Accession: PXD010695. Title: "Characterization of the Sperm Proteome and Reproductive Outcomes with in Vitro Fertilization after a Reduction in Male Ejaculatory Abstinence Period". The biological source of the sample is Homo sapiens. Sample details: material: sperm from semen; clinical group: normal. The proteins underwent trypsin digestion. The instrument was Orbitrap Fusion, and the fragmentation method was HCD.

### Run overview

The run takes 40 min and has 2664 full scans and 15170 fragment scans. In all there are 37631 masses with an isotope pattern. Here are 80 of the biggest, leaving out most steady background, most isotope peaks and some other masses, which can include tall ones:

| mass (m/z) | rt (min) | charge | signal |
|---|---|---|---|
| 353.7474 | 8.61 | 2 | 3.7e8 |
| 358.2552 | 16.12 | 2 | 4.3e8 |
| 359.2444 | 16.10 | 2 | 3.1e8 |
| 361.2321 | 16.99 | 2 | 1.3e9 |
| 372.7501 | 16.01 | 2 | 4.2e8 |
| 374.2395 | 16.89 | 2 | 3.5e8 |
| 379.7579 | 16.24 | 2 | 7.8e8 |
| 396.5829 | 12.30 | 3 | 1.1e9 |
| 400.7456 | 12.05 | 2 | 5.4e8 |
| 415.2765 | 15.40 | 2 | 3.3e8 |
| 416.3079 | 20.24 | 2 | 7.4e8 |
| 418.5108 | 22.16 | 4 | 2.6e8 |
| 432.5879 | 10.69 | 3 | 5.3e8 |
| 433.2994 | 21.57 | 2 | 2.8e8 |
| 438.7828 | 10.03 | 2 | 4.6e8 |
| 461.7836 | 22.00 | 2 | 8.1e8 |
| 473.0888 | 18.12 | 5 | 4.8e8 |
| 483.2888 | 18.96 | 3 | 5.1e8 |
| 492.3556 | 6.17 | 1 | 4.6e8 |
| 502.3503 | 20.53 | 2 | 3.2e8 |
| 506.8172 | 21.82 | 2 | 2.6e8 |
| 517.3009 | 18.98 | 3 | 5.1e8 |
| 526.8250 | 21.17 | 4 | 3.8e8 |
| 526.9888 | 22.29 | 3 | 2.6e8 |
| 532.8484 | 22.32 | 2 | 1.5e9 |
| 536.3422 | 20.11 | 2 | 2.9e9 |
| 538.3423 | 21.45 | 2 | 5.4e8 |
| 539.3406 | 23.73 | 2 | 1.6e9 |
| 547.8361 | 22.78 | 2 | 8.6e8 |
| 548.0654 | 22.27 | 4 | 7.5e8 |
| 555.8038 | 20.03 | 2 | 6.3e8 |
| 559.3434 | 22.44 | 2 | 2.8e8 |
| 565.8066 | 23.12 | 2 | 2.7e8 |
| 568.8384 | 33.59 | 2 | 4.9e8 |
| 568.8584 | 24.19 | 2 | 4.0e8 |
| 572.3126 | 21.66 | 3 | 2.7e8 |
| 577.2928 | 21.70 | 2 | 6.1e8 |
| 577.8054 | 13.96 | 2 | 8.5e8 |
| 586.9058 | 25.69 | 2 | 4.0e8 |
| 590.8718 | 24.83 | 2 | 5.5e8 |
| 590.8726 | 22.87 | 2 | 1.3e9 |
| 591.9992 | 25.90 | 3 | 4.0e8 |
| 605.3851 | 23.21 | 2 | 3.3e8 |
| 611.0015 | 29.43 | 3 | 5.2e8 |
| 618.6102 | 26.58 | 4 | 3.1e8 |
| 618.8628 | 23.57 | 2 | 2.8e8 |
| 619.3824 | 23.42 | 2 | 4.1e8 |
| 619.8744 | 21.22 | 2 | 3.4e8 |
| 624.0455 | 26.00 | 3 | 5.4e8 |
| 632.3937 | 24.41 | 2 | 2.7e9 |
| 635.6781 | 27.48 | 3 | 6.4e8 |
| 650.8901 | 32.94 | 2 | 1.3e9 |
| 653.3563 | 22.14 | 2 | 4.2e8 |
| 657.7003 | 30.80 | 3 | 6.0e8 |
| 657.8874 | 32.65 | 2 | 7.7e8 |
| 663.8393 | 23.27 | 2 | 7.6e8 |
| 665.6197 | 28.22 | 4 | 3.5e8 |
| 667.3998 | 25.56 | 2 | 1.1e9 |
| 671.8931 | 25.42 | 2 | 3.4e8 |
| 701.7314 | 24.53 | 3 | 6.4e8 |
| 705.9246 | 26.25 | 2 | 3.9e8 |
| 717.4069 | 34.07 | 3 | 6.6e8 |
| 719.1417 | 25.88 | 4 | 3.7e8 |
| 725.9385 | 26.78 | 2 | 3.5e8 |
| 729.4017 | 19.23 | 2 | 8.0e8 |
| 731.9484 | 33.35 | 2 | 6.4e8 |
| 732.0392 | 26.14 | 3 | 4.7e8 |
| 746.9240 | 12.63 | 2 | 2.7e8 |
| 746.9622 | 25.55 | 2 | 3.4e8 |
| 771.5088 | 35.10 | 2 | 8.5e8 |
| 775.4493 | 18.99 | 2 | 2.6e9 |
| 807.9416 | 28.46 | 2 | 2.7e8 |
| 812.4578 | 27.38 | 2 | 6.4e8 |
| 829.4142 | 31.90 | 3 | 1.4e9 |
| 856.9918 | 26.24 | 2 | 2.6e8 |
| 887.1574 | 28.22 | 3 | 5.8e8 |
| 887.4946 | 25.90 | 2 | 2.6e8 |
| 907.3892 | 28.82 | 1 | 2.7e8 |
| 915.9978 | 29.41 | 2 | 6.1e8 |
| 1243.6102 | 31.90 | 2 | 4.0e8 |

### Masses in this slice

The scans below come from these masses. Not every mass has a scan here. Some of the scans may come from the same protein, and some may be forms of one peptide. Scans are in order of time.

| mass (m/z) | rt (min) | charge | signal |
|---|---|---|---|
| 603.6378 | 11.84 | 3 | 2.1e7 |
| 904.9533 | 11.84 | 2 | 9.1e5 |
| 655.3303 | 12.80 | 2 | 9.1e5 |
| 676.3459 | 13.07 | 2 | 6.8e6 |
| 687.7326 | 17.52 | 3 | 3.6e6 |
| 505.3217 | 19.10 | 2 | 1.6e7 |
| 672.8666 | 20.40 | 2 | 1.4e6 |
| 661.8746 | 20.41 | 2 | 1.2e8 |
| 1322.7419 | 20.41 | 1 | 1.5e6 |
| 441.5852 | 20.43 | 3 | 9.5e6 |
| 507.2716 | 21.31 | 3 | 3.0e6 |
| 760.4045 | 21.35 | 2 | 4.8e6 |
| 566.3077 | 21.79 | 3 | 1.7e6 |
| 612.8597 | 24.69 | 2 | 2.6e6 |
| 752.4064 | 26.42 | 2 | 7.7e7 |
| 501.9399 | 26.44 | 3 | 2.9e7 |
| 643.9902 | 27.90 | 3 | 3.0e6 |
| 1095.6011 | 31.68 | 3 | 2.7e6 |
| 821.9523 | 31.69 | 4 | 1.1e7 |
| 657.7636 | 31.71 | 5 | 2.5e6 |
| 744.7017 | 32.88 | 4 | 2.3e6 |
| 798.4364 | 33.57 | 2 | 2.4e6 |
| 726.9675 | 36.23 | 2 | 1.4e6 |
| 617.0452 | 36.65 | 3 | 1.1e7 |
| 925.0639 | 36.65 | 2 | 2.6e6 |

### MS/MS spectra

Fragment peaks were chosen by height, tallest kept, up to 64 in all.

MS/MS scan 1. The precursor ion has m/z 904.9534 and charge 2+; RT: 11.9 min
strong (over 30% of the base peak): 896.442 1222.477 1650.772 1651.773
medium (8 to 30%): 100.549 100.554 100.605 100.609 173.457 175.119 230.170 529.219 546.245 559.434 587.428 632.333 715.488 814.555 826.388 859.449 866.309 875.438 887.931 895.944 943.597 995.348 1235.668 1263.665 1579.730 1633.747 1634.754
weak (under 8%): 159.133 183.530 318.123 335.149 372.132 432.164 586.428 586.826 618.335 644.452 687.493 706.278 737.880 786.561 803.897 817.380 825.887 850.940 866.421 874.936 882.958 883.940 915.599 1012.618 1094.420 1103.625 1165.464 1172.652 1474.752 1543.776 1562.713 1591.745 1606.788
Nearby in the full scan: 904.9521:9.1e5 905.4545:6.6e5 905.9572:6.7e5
Possible identities:
- [TMT6plex]-K[TMT6plex]GAVEC[Carbamidomethyl]C[Carbamidomethyl]PNC[Carbamidomethyl]R: 99%
Source protein: DnaJ homolog subfamily A member 1 (DNAJA1, P31689)
Assigned peaks: y1+ = 175.12, tag ion = 230.17, y2-NH3+ = 318.12, y2+ = 335.15, C[Carbamidomethyl]PN internal = 372.13, y3-NH3+ = 432.16, y4-NH3+ = 529.22, y4+ = 546.25, a1+ = 559.43, b1+ = 587.43, b7++ = 632.33, b2+ = 644.45, a3+ = 687.49, y5+ = 706.28, b3+ = 715.49, b9++ = 737.88, a4+ = 786.56, b4+ = 814.56, y6+ = 866.31, parent-H2O++ = 895.94, parent-NH3++ = 896.44, a5+ = 915.60, b5+ = 943.60, y7+ = 995.35, y8+ = 1094.42, b6+ = 1103.63, y9+ = 1165.46, y10+ = 1222.48, a7+ = 1235.67, b7+ = 1263.67, b9+ = 1474.75

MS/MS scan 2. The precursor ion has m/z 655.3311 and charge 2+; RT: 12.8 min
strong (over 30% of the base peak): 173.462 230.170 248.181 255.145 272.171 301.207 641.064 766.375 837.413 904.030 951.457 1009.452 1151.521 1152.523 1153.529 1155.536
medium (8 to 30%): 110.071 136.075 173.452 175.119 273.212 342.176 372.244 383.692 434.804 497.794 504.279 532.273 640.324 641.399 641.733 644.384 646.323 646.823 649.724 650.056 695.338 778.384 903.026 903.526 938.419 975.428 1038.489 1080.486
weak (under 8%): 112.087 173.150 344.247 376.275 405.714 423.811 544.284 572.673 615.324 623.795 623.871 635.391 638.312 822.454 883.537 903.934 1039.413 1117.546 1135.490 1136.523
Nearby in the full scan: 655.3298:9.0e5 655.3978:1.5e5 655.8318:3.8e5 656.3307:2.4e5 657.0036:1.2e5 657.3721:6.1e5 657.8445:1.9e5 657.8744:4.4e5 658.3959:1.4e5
Possible identities:
- [TMT6plex]-AAC[Carbamidomethyl]YAANSPR: 99%
Source protein: Clathrin heavy chain linker domain-containing protein 1 (CLHC1, Q8NHS4)
Assigned peaks: R-NH3 immonium = 112.09, Y immonium = 136.08, y1+ = 175.12, tag ion = 230.17, y2-NH3+ = 255.15, y2+ = 272.17, a1+ = 273.21, b1+ = 301.21, y3-NH3+ = 342.18, a2+ = 344.25, b2+ = 372.24, a3+ = 504.28, b3+ = 532.27, y5+ = 544.28, y6+ = 615.32, parent-H2O++ = 646.32, parent-NH3++ = 646.82, b4+ = 695.34, b5+ = 766.38, y7+ = 778.38, b6+ = 837.41, y8+ = 938.42, b7+ = 951.46, y9+ = 1009.45, b8+ = 1038.49

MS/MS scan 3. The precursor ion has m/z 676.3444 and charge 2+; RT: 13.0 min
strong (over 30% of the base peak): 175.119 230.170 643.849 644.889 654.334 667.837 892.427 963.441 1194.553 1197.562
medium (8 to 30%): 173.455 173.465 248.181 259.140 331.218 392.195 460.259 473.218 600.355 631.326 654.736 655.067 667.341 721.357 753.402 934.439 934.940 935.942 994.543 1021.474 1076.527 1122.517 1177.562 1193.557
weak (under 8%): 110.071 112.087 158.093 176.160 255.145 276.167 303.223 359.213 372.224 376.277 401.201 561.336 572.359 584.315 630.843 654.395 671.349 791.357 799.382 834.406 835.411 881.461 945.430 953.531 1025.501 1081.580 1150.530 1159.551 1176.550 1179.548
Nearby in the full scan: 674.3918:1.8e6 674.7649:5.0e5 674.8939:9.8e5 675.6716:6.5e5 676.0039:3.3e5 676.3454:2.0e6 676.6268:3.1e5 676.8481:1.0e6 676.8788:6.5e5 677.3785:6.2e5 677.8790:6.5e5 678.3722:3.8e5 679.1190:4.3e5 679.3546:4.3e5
Possible identities:
- [TMT6plex]-TEGNC[Carbamidomethyl]TALTR: 99%
Source protein: Cornulin (CRNN, Q9UBG3)
Assigned peaks: R-NH3 immonium = 112.09, y1-NH3+ = 158.09, y1+ = 175.12, tag ion = 230.17, y2-NH3+ = 259.14, y2+ = 276.17, a1+ = 303.22, b1+ = 331.22, y3-NH3+ = 372.22, b2+ = 460.26, y5+ = 561.34, b4+ = 631.33, parent-H2O++ = 667.34, parent-NH3++ = 667.84, b5+ = 791.36, y7+ = 835.41, y8+ = 892.43, b7-H2O+ = 945.43, b7+ = 963.44, y9+ = 1021.47, b8+ = 1076.53
Apparently also in the isolation window: [TMT6plex]-ELQPQQQPR (2+), giving b3+ = 600.36, y6+ = 753.40, y7+ = 881.46, b6+ = 953.53, y8+ = 994.54, b7+ = 1081.58

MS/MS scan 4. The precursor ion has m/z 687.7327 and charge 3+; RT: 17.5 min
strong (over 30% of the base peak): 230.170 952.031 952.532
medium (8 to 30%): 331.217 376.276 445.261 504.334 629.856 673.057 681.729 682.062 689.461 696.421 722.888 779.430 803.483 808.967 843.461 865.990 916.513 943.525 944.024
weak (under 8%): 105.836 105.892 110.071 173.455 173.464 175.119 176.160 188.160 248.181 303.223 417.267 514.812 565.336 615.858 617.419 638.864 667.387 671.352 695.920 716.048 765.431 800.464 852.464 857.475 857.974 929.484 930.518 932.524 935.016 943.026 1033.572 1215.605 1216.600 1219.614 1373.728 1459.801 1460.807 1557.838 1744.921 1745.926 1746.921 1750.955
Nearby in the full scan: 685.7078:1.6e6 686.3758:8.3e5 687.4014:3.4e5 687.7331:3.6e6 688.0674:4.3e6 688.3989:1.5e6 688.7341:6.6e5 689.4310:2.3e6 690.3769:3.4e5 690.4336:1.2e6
Possible identities:
- [TMT6plex]-TNPEK[TMT6plex]TEDALQK[TMT6plex]: 99%
Source protein: F-actin-uncapping protein LRRC16A (CARMIL1, Q5VZK9)
Assigned peaks: tag ion = 230.17, a1+ = 303.22, b1+ = 331.22, y1+ = 376.28, a2+ = 417.27, b2+ = 445.26, y2+ = 504.33, b5++ = 514.81, b6++ = 565.34, y3+ = 617.42, b7++ = 629.86, b4+ = 671.35, parent-H2O+++ = 681.73, parent-NH3+++ = 682.06, y8++ = 695.92, y8++ M+1 = 696.42, b9++ = 722.89, b10++ = 779.43, y5+ = 803.48, y10++ = 808.97, b11++ = 843.46, y11-NH3++ = 857.48, y11-NH3++ M+1 = 857.97, y11++ = 865.99, PEK[TMT6plex]TED internal = 929.48, y6+ = 932.52, y7+ = 1033.57, b8+ = 1373.73

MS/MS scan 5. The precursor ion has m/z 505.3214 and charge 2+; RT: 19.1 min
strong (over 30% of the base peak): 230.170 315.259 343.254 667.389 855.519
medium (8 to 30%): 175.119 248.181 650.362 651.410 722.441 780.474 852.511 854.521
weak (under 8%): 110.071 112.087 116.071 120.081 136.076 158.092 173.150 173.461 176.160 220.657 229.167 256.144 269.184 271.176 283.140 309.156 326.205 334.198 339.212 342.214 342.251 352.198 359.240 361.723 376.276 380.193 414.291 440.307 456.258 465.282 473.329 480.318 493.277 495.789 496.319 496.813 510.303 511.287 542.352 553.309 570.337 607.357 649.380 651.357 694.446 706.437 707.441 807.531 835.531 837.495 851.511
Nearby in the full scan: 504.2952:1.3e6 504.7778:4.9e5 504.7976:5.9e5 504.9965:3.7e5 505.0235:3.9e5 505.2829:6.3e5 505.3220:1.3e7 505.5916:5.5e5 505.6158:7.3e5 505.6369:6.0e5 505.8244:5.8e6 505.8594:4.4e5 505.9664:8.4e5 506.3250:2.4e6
Possible identities:
- [TMT6plex]-LPPNALR: 98%
Source protein: Enoyl-CoA delta isomerase 2 (ECI2, O75521)
Assigned peaks: R-NH3 immonium = 112.09, y1-NH3+ = 158.09, y1+ = 175.12, tag ion = 230.17, y2-NH3+ = 271.18, PNA internal = 283.14, PPN internal = 309.16, a1+ = 315.26, y6++ = 334.20, y3-NH3+ = 342.21, b1+ = 343.25, y3+ = 359.24, PPNA internal = 380.19, b2+ = 440.31, y4-NH3+ = 456.26, PPNAL internal = 493.28, parent-H2O++ = 496.32, parent-NH3++ = 496.81, y5-NH3+ = 553.31, y5+ = 570.34, y6-NH3+ = 650.36, y6+ = 667.39, a5+ = 694.45, b5+ = 722.44, a6+ = 807.53, b6+ = 835.53

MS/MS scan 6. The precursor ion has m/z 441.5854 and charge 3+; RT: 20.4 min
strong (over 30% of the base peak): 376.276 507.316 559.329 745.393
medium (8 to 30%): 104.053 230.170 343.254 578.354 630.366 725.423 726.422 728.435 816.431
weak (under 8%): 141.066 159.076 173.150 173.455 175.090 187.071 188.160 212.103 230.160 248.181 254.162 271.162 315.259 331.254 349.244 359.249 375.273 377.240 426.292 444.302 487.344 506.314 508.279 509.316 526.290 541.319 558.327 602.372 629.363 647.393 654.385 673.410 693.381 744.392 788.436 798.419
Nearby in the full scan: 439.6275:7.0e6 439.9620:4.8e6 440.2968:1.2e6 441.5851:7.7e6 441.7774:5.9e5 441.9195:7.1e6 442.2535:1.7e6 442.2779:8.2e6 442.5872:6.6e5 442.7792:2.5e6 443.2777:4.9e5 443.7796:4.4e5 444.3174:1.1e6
Possible identities:
- [TMT6plex]-LTDADAMK[TMT6plex]: 99%
Source protein: ATP synthase F(1) complex subunit alpha, mitochondrial (ATP5F1A, P25705)
Assigned peaks: M immonium = 104.05, DA-CO internal = 159.08, DA internal = 187.07, tag ion = 230.17, y2++ = 254.16, a1+ = 315.26, b1+ = 343.25, y1-NH3+ = 359.25, y1+ = 376.28, b2-H2O+ = 426.29, b2+ = 444.30, y2+ = 507.32, b3-H2O+ = 541.32, b3+ = 559.33, y3+ = 578.35, a4+ = 602.37, b4+ = 630.37, y4+ = 693.38, b5+ = 745.39, a6+ = 788.44, b6-H2O+ = 798.42, b6+ = 816.43

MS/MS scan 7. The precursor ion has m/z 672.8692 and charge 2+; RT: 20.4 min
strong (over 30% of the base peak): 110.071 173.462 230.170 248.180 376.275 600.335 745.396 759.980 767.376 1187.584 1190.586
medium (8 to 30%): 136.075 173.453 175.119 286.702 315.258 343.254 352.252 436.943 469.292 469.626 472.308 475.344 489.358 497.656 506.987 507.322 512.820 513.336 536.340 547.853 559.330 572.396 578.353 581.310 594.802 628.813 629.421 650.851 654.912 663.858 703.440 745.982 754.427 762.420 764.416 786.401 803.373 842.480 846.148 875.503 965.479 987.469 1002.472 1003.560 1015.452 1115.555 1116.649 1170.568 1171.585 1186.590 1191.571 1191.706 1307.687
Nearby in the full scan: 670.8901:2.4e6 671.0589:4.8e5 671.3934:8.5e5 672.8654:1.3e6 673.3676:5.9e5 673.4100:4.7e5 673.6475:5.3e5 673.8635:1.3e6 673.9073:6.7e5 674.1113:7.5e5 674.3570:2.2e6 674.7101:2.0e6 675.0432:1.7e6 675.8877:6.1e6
Compared with scan 6, the neutral mass is about 21.99 Da heavier. Recurring here: that scan's b1+, y1+ and y3+. Moved by the same mass: scan 6's b3+ to 581.31, b5+ to 767.38.
Possible identities:
- [TMT6plex]-LTDADAMK[TMT6plex] and a sodium ion in place of a proton (+21.982 Da), position not fixed by the fragments: 90%
Source protein: ATP synthase F(1) complex subunit alpha, mitochondrial (ATP5F1A, P25705)
Assigned peaks: tag ion = 230.17, a1+ = 315.26, b1+ = 343.25, y1+ = 376.28, y3+ = 578.35, b3+ = 581.31, parent-H2O++ = 663.86, y5+ = 764.42, b5+ = 767.38, y7+ = 1002.47

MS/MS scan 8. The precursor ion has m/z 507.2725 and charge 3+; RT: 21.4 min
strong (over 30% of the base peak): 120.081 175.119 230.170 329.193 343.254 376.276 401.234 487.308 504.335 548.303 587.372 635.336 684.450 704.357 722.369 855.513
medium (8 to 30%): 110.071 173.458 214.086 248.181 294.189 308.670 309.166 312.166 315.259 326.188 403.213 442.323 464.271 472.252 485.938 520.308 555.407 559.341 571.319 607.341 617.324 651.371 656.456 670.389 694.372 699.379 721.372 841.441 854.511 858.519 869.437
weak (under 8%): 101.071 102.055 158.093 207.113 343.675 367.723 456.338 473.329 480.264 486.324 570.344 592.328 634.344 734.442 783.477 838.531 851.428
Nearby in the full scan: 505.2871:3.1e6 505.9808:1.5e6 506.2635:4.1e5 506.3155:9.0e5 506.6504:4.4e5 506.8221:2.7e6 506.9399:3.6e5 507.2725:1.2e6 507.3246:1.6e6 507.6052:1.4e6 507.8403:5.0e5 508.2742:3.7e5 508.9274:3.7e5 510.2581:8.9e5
Possible identities:
- [TMT6plex]-GNFSSFM[Oxidation]QK[TMT6plex]: 99%
Source protein: Glutamine--fructose-6-phosphate aminotransferase [isomerizing] 1 (GFPT1, Q06210)
Assigned peaks: Q immonium = 101.07, F immonium = 120.08, tag ion = 230.17, y3-CH4SO++ = 294.19, y3++ = 326.19, y1+ = 376.28, b2+ = 401.23, parent-CH4SO+++ = 485.94, y2-H2O+ = 486.32, y2-NH3+ = 487.31, y2+ = 504.34, a3+ = 520.31, b3+ = 548.30, y3-CH4SO+ = 587.37, a4+ = 607.34, b4-H2O+ = 617.32, y3-NH3+ = 634.34, b4+ = 635.34, y3+ = 651.37, a5+ = 694.37, b5-H2O+ = 704.36, b5+ = 722.37, y4-CH4SO+ = 734.44, a6+ = 841.44, b6-H2O+ = 851.43, b6+ = 869.44
Apparently also in the isolation window: [TMT6plex]-LVLEPGR (2+), giving y1+ = 175.12, y3+ = 329.19, b2+ = 442.32, b3+ = 555.41, y5+ = 571.32, y6+ = 670.39, b4+ = 684.45

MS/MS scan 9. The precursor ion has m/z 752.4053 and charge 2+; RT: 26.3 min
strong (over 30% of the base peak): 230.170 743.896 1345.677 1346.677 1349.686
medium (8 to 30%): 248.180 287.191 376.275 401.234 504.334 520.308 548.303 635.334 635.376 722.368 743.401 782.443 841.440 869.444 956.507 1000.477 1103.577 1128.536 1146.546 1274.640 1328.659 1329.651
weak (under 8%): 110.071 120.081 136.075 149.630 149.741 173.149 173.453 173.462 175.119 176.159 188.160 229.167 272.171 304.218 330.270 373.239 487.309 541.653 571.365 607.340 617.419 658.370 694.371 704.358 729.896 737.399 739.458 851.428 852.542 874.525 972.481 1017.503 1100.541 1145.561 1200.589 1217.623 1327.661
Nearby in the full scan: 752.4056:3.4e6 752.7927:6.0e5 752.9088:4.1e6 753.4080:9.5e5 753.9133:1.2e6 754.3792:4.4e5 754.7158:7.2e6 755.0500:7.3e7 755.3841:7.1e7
Compared with scan 8, this peptide measures about 16.00 Da lighter. Shared peaks include that scan's b2+, b3+, b4+, b5+, b6+, y1+ and y2+. Moved by the same mass: that scan's y3+ to 635.38.
Possible identities:
- [TMT6plex]-GNFSSFMQK[TMT6plex]: 99%
Source protein: Glutamine--fructose-6-phosphate aminotransferase [isomerizing] 1 (GFPT1, Q06210)
Assigned peaks: F immonium = 120.08, tag ion = 230.17, b1+ = 287.19, a2+ = 373.24, y1+ = 376.28, b2+ = 401.23, y2-NH3+ = 487.31, y2+ = 504.33, a3+ = 520.31, b3+ = 548.30, a4+ = 607.34, b4+ = 635.33, y3+ = 635.38, a5+ = 694.37, b5-H2O+ = 704.36, b5+ = 722.37, parent-H2O++ = 743.40, parent-NH3++ = 743.90, y4+ = 782.44, a6+ = 841.44, b6-H2O+ = 851.43, b6+ = 869.44, y6+ = 956.51, a7+ = 972.48, b7+ = 1000.48, a8+ = 1100.54, y7+ = 1103.58, b8+ = 1128.54, y8-NH3+ = 1200.59, y8+ = 1217.62

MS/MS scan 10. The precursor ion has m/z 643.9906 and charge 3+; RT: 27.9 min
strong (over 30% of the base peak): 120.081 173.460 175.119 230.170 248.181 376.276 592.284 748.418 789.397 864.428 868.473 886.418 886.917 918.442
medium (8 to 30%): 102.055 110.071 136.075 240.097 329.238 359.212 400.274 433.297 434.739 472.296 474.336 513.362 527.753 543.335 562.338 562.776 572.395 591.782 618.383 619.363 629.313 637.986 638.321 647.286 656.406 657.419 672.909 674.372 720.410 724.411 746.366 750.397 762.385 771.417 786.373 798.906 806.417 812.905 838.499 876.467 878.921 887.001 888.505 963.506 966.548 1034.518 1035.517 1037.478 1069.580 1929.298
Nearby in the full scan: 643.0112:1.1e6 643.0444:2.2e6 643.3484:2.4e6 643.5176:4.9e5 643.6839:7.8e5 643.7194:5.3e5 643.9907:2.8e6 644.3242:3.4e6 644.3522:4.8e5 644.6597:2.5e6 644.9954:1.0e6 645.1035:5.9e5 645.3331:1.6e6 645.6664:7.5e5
Possible identities:
- [TMT6plex]-EIFEQPESVVNTMR with a sodium ion in place of a proton (+21.982 Da) (unlocalised): 90%
Source protein: Glutamine--fructose-6-phosphate aminotransferase [isomerizing] 1 (GFPT1, Q06210)
Assigned peaks: E immonium = 102.06, F immonium = 120.08, y1+ = 175.12, tag ion = 230.17, b1+ = 359.21, b2+ = 472.30, y9++ = 527.75, y10++ = 591.78, y10++ M+1 = 592.28, b3+ = 619.36, parent-H2O+++ = 637.99, parent-NH3+++ = 638.32, y11-H2O++ = 647.29, a4+ = 720.41, b4+ = 748.42, y13++ = 786.37, y7-NH3+ = 789.40, y7+ = 806.42, b5+ = 876.47, y9-NH3+ = 1037.48

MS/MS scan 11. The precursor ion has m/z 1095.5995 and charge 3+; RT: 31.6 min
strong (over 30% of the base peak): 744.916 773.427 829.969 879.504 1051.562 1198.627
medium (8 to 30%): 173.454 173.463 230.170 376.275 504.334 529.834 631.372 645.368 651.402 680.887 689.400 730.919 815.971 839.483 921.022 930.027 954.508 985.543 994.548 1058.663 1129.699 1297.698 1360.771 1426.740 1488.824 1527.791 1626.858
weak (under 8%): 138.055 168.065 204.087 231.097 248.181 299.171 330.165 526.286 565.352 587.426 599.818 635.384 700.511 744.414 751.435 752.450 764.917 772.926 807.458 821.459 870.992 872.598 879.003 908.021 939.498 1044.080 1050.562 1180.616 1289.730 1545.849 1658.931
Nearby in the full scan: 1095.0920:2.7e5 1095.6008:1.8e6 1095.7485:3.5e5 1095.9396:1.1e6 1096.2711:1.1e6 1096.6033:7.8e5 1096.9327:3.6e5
Possible identities:
- [TMT6plex]-K[TMT6plex]LTAGEAC[Carbamidomethyl]AQGLVTEVFPDSTFQK[TMT6plex]: 99%
Source protein: Enoyl-CoA delta isomerase 2 (ECI2, O75521)
Assigned peaks: tag ion = 230.17, TE internal = 231.10, QGL internal = 299.17, VTE internal = 330.17, y1+ = 376.28, y2+ = 504.33, y7++ = 526.29, b6++ = 529.83, b7++ = 565.35, b1+ = 587.43, y8++ = 599.82, b8++ = 645.37, y3+ = 651.40, b9++ = 680.89, b2+ = 700.51, b10++ = 744.92, y4+ = 752.45, b11-NH3++ = 764.92, b11++ = 773.43, b12++ = 829.97, y5+ = 839.48, b13-NH3++ = 870.99, b4+ = 872.60, b13++ = 879.50, b14-H2O++ = 921.02, b14++ = 930.03, y6+ = 954.51, b15-H2O++ = 985.54, b15++ = 994.55, b16++ = 1044.08, y7+ = 1051.56, b6+ = 1058.66, b7+ = 1129.70, y8-H2O+ = 1180.62, y8+ = 1198.63, b8+ = 1289.73, y9+ = 1297.70, b9+ = 1360.77, y10+ = 1426.74, b10+ = 1488.82, y11+ = 1527.79, b11+ = 1545.85, y12+ = 1626.86, b12+ = 1658.93

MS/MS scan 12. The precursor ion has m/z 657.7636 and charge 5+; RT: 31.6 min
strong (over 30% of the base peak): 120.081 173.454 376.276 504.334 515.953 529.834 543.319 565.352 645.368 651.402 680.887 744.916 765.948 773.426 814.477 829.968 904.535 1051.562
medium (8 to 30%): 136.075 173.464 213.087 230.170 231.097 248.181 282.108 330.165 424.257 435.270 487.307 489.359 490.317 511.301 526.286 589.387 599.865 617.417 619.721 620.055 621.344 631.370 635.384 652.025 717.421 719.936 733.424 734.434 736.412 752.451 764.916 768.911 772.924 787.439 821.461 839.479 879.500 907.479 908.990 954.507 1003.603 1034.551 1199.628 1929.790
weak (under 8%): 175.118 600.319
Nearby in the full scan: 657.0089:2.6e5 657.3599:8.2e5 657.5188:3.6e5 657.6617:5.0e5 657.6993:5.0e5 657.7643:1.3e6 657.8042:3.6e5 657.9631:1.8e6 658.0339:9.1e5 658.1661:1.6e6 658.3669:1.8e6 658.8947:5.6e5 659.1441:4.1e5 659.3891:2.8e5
Same neutral mass as scan 11, at another charge and at about the same time. Recurring here: that scan's y1+, y2+, y3+, y4+, y5+, y6+, y7+ and y7++.
Possible identities:
- [TMT6plex]-K[TMT6plex]LTAGEAC[Carbamidomethyl]AQGLVTEVFPDSTFQK[TMT6plex]: 99%
Source protein: Enoyl-CoA delta isomerase 2 (ECI2, O75521)
Assigned peaks: F immonium = 120.08, PD internal = 213.09, tag ion = 230.17, TE internal = 231.10, VTE internal = 330.17, y1+ = 376.28, y2-NH3+ = 487.31, y2+ = 504.33, y7++ = 526.29, b6++ = 529.83, b7++ = 565.35, b8++ = 645.37, y3+ = 651.40, b9++ = 680.89, y4-H2O+ = 734.43, b10++ = 744.92, y4+ = 752.45, b11-NH3++ = 764.92, b11++ = 773.43, b12++ = 829.97, y5+ = 839.48, b13++ = 879.50, y6+ = 954.51, y7+ = 1051.56

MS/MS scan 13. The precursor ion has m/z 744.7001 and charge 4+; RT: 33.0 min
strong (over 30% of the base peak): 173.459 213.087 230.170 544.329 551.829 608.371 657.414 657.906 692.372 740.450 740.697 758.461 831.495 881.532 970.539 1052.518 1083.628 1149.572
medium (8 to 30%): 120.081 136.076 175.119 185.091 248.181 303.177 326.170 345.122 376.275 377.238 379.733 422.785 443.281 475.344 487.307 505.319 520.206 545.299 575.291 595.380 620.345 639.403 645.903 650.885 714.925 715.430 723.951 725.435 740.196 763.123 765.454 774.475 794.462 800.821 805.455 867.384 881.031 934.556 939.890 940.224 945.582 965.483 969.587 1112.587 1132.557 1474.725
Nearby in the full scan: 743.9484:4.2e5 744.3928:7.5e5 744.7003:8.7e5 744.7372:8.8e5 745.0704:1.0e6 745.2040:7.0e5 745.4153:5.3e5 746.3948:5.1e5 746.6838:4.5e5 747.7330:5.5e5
Possible identities:
- [TMT6plex]-SK[TMT6plex]AVEEIVNTGVTVIK[TMT6plex]DEK[TMT6plex]: 99%
Source protein: Uncharacterized protein C6orf163 (C6orf163, Q5TEZ5)
Assigned peaks: tag ion = 230.17, y1+ = 376.28, b4++ = 422.79, b5++ = 487.31, y2+ = 505.32, b6++ = 551.83, y6++ = 595.38, b7++ = 608.37, y3+ = 620.35, y7++ = 645.90, K[TMT6plex]AVE internal = 657.41, b8++ = 657.91, b9++ = 714.93, y9-NH3++ = 715.43, y9++ = 723.95, parent-H2O++++ = 740.20, parent-NH3++++ = 740.45, parent-NH3++++ M+1 = 740.70, b10++ = 765.45, y10++ = 774.48, y11++ = 831.50, y12++ = 881.03, y12++ M+1 = 881.53, b14-H2O++ = 934.56

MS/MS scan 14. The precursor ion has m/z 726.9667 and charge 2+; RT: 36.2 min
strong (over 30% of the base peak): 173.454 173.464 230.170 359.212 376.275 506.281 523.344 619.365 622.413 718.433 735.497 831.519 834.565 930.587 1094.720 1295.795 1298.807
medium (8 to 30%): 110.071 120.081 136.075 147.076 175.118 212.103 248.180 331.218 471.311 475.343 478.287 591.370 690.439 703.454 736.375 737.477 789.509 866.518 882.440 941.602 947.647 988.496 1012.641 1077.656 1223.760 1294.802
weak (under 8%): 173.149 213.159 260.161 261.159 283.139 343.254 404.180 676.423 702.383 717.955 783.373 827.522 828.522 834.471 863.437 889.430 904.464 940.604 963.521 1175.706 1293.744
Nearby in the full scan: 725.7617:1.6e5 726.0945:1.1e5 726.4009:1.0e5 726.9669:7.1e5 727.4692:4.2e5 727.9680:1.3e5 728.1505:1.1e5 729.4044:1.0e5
Possible identities:
- [TMT6plex]-EFLVLVFK[TMT6plex]: 99%
Source protein: Cornulin (CRNN, Q9UBG3)
Assigned peaks: F immonium = 120.08, LV internal = 213.16, tag ion = 230.17, FL internal = 261.16, a1+ = 331.22, b1+ = 359.21, y1+ = 376.28, a2+ = 478.29, b2+ = 506.28, y2+ = 523.34, a3+ = 591.37, b3+ = 619.37, y3+ = 622.41, a4+ = 690.44, parent-H2O++ = 717.96, b4+ = 718.43, y4+ = 735.50, b5+ = 831.52, y5+ = 834.57, b6+ = 930.59, y6+ = 947.65, b7+ = 1077.66, y7+ = 1094.72

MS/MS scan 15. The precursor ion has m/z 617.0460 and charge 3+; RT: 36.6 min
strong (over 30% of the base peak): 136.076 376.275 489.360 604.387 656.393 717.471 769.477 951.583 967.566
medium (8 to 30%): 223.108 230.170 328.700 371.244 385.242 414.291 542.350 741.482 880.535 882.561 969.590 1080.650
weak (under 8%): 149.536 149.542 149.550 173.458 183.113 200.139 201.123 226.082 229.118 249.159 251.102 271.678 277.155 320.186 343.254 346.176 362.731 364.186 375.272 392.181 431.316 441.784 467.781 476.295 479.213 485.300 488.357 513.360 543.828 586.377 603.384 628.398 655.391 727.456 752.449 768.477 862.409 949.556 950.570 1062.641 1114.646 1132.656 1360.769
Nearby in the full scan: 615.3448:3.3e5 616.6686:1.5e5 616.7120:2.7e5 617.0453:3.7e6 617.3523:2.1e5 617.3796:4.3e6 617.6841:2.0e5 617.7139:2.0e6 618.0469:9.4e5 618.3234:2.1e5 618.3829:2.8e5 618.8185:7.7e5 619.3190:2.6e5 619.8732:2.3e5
Possible identities:
- [TMT6plex]-LAQNILSYLDLK[TMT6plex]: 99%
Source protein: BAG family molecular chaperone regulator 5 (BAG5, Q9UL15)
Assigned peaks: Y immonium = 136.08, LS-H2O internal = 183.11, LS internal = 201.12, SY-CO internal = 223.11, LD internal = 229.12, tag ion = 230.17, YL-CO internal = 249.16, SY internal = 251.10, YL internal = 277.16, b1+ = 343.25, LSY-H2O internal = 346.18, LSY internal = 364.19, y1+ = 376.28, YLD internal = 392.18, b2+ = 414.29, SYLD internal = 479.21, y2+ = 489.36, b3+ = 542.35, y3-H2O+ = 586.38, y3+ = 604.39, a4+ = 628.40, b4+ = 656.39, y4+ = 717.47, a5+ = 741.48, b5-NH3+ = 752.45, b5+ = 769.48, y5+ = 880.54, b6+ = 882.56, y6-H2O+ = 949.56, b7-H2O+ = 951.58, y6+ = 967.57, b7+ = 969.59, y7-H2O+ = 1062.64, y7+ = 1080.65, b8-H2O+ = 1114.65, b8+ = 1132.66, b10+ = 1360.77

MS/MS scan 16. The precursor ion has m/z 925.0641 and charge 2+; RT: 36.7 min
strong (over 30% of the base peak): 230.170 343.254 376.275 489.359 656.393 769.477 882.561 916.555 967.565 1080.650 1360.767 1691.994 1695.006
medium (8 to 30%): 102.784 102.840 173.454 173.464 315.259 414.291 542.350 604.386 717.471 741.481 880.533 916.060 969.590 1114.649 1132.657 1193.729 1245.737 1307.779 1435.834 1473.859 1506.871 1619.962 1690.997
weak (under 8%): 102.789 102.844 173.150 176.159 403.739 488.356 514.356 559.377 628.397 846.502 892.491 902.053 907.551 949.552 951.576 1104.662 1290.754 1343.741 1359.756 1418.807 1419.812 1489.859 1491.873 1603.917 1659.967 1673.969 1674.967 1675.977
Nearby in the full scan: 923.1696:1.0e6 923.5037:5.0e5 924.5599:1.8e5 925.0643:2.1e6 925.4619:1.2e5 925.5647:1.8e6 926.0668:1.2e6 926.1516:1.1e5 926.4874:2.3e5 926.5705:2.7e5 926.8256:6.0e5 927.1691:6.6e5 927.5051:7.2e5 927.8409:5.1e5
Same neutral mass as scan 15, at another charge and at about the same time. The peaks in common include scan 15's b10+, y1+, y2+, y3+, y4+, y5+, y6+ and y7+.
Possible identities:
- [TMT6plex]-LAQNILSYLDLK[TMT6plex]: 99%
Source protein: BAG family molecular chaperone regulator 5 (BAG5, Q9UL15)
Assigned peaks: tag ion = 230.17, a1+ = 315.26, b1+ = 343.25, y1+ = 376.28, b2+ = 414.29, y2+ = 489.36, a3+ = 514.36, b3+ = 542.35, y3+ = 604.39, a4+ = 628.40, b4+ = 656.39, y4+ = 717.47, a5+ = 741.48, b5+ = 769.48, y5+ = 880.53, b6+ = 882.56, parent-H2O++ = 916.06, parent-NH3++ = 916.56, y6-H2O+ = 949.55, b7-H2O+ = 951.58, y6+ = 967.57, b7+ = 969.59, y7+ = 1080.65, a8+ = 1104.66, b8-H2O+ = 1114.65, b8+ = 1132.66, y8+ = 1193.73, b9+ = 1245.74, y9-NH3+ = 1290.75, y9+ = 1307.78, b10-NH3+ = 1343.74, b10+ = 1360.77, y10-NH3+ = 1418.81, y10-NH3+ M+1 = 1419.81, y10+ = 1435.83, b11+ = 1473.86, y11+ = 1506.87

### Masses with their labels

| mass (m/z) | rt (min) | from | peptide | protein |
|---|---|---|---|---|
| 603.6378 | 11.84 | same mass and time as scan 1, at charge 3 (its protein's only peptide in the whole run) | [TMT6plex]-K[TMT6plex]GAVEC[Carbamidomethyl]C[Carbamidomethyl]PNC[Carbamidomethyl]R | DNAJA1 (rests on one peptide) |
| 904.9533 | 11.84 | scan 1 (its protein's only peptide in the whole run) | [TMT6plex]-K[TMT6plex]GAVEC[Carbamidomethyl]C[Carbamidomethyl]PNC[Carbamidomethyl]R | DNAJA1 (rests on one peptide) |
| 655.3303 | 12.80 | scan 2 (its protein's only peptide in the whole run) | [TMT6plex]-AAC[Carbamidomethyl]YAANSPR | CLHC1 (rests on one peptide) |
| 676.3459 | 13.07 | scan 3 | [TMT6plex]-TEGNC[Carbamidomethyl]TALTR | CRNN |
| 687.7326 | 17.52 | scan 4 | [TMT6plex]-TNPEK[TMT6plex]TEDALQK[TMT6plex] | CARMIL1 |
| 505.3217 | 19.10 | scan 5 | [TMT6plex]-LPPNALR | ECI2 |
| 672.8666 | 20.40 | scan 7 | [TMT6plex]-LTDADAMK[TMT6plex] and a sodium ion in place of a proton (+21.982 Da), position not fixed by the fragments | ATP5F1A |
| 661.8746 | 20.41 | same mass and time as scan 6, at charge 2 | [TMT6plex]-LTDADAMK[TMT6plex] | ATP5F1A |
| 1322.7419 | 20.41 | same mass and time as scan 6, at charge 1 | [TMT6plex]-LTDADAMK[TMT6plex] | ATP5F1A |
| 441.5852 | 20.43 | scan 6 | [TMT6plex]-LTDADAMK[TMT6plex] | ATP5F1A |
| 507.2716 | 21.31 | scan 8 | [TMT6plex]-GNFSSFM[Oxidation]QK[TMT6plex] | GFPT1 |
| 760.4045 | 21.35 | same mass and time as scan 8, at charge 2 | [TMT6plex]-GNFSSFM[Oxidation]QK[TMT6plex] | GFPT1 |
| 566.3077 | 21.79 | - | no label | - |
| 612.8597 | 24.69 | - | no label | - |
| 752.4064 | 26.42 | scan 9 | [TMT6plex]-GNFSSFMQK[TMT6plex] | GFPT1 |
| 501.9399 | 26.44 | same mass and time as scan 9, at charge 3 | [TMT6plex]-GNFSSFMQK[TMT6plex] | GFPT1 |
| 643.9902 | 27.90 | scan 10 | [TMT6plex]-EIFEQPESVVNTMR with a sodium ion in place of a proton (+21.982 Da) (unlocalised) | GFPT1 |
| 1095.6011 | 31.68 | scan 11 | [TMT6plex]-K[TMT6plex]LTAGEAC[Carbamidomethyl]AQGLVTEVFPDSTFQK[TMT6plex] | ECI2 |
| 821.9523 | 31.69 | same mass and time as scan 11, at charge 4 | [TMT6plex]-K[TMT6plex]LTAGEAC[Carbamidomethyl]AQGLVTEVFPDSTFQK[TMT6plex] | ECI2 |
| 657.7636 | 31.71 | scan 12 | [TMT6plex]-K[TMT6plex]LTAGEAC[Carbamidomethyl]AQGLVTEVFPDSTFQK[TMT6plex] | ECI2 |
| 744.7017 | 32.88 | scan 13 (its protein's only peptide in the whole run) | [TMT6plex]-SK[TMT6plex]AVEEIVNTGVTVIK[TMT6plex]DEK[TMT6plex] | C6orf163 (rests on one peptide) |
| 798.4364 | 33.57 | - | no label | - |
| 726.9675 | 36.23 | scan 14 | [TMT6plex]-EFLVLVFK[TMT6plex] | CRNN |
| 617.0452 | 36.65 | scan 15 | [TMT6plex]-LAQNILSYLDLK[TMT6plex] | BAG5 |
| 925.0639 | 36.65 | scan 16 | [TMT6plex]-LAQNILSYLDLK[TMT6plex] | BAG5 |

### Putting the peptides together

- Scans 3 and 14: 2 peptides of Cornulin (CRNN, Q9UBG3). These scans cover residues 21-30 and 73-80 of its 495 residues.
- Scans 5, 11 and 12: 2 peptides of Enoyl-CoA delta isomerase 2 (ECI2, O75521). These scans cover residues 305-328 and 340-346 of its 394 residues.
- Scans 8, 9 and 10: 2 peptides of Glutamine--fructose-6-phosphate aminotransferase [isomerizing] 1 (GFPT1, Q06210). These scans cover residues 337-359 of its 699 residues.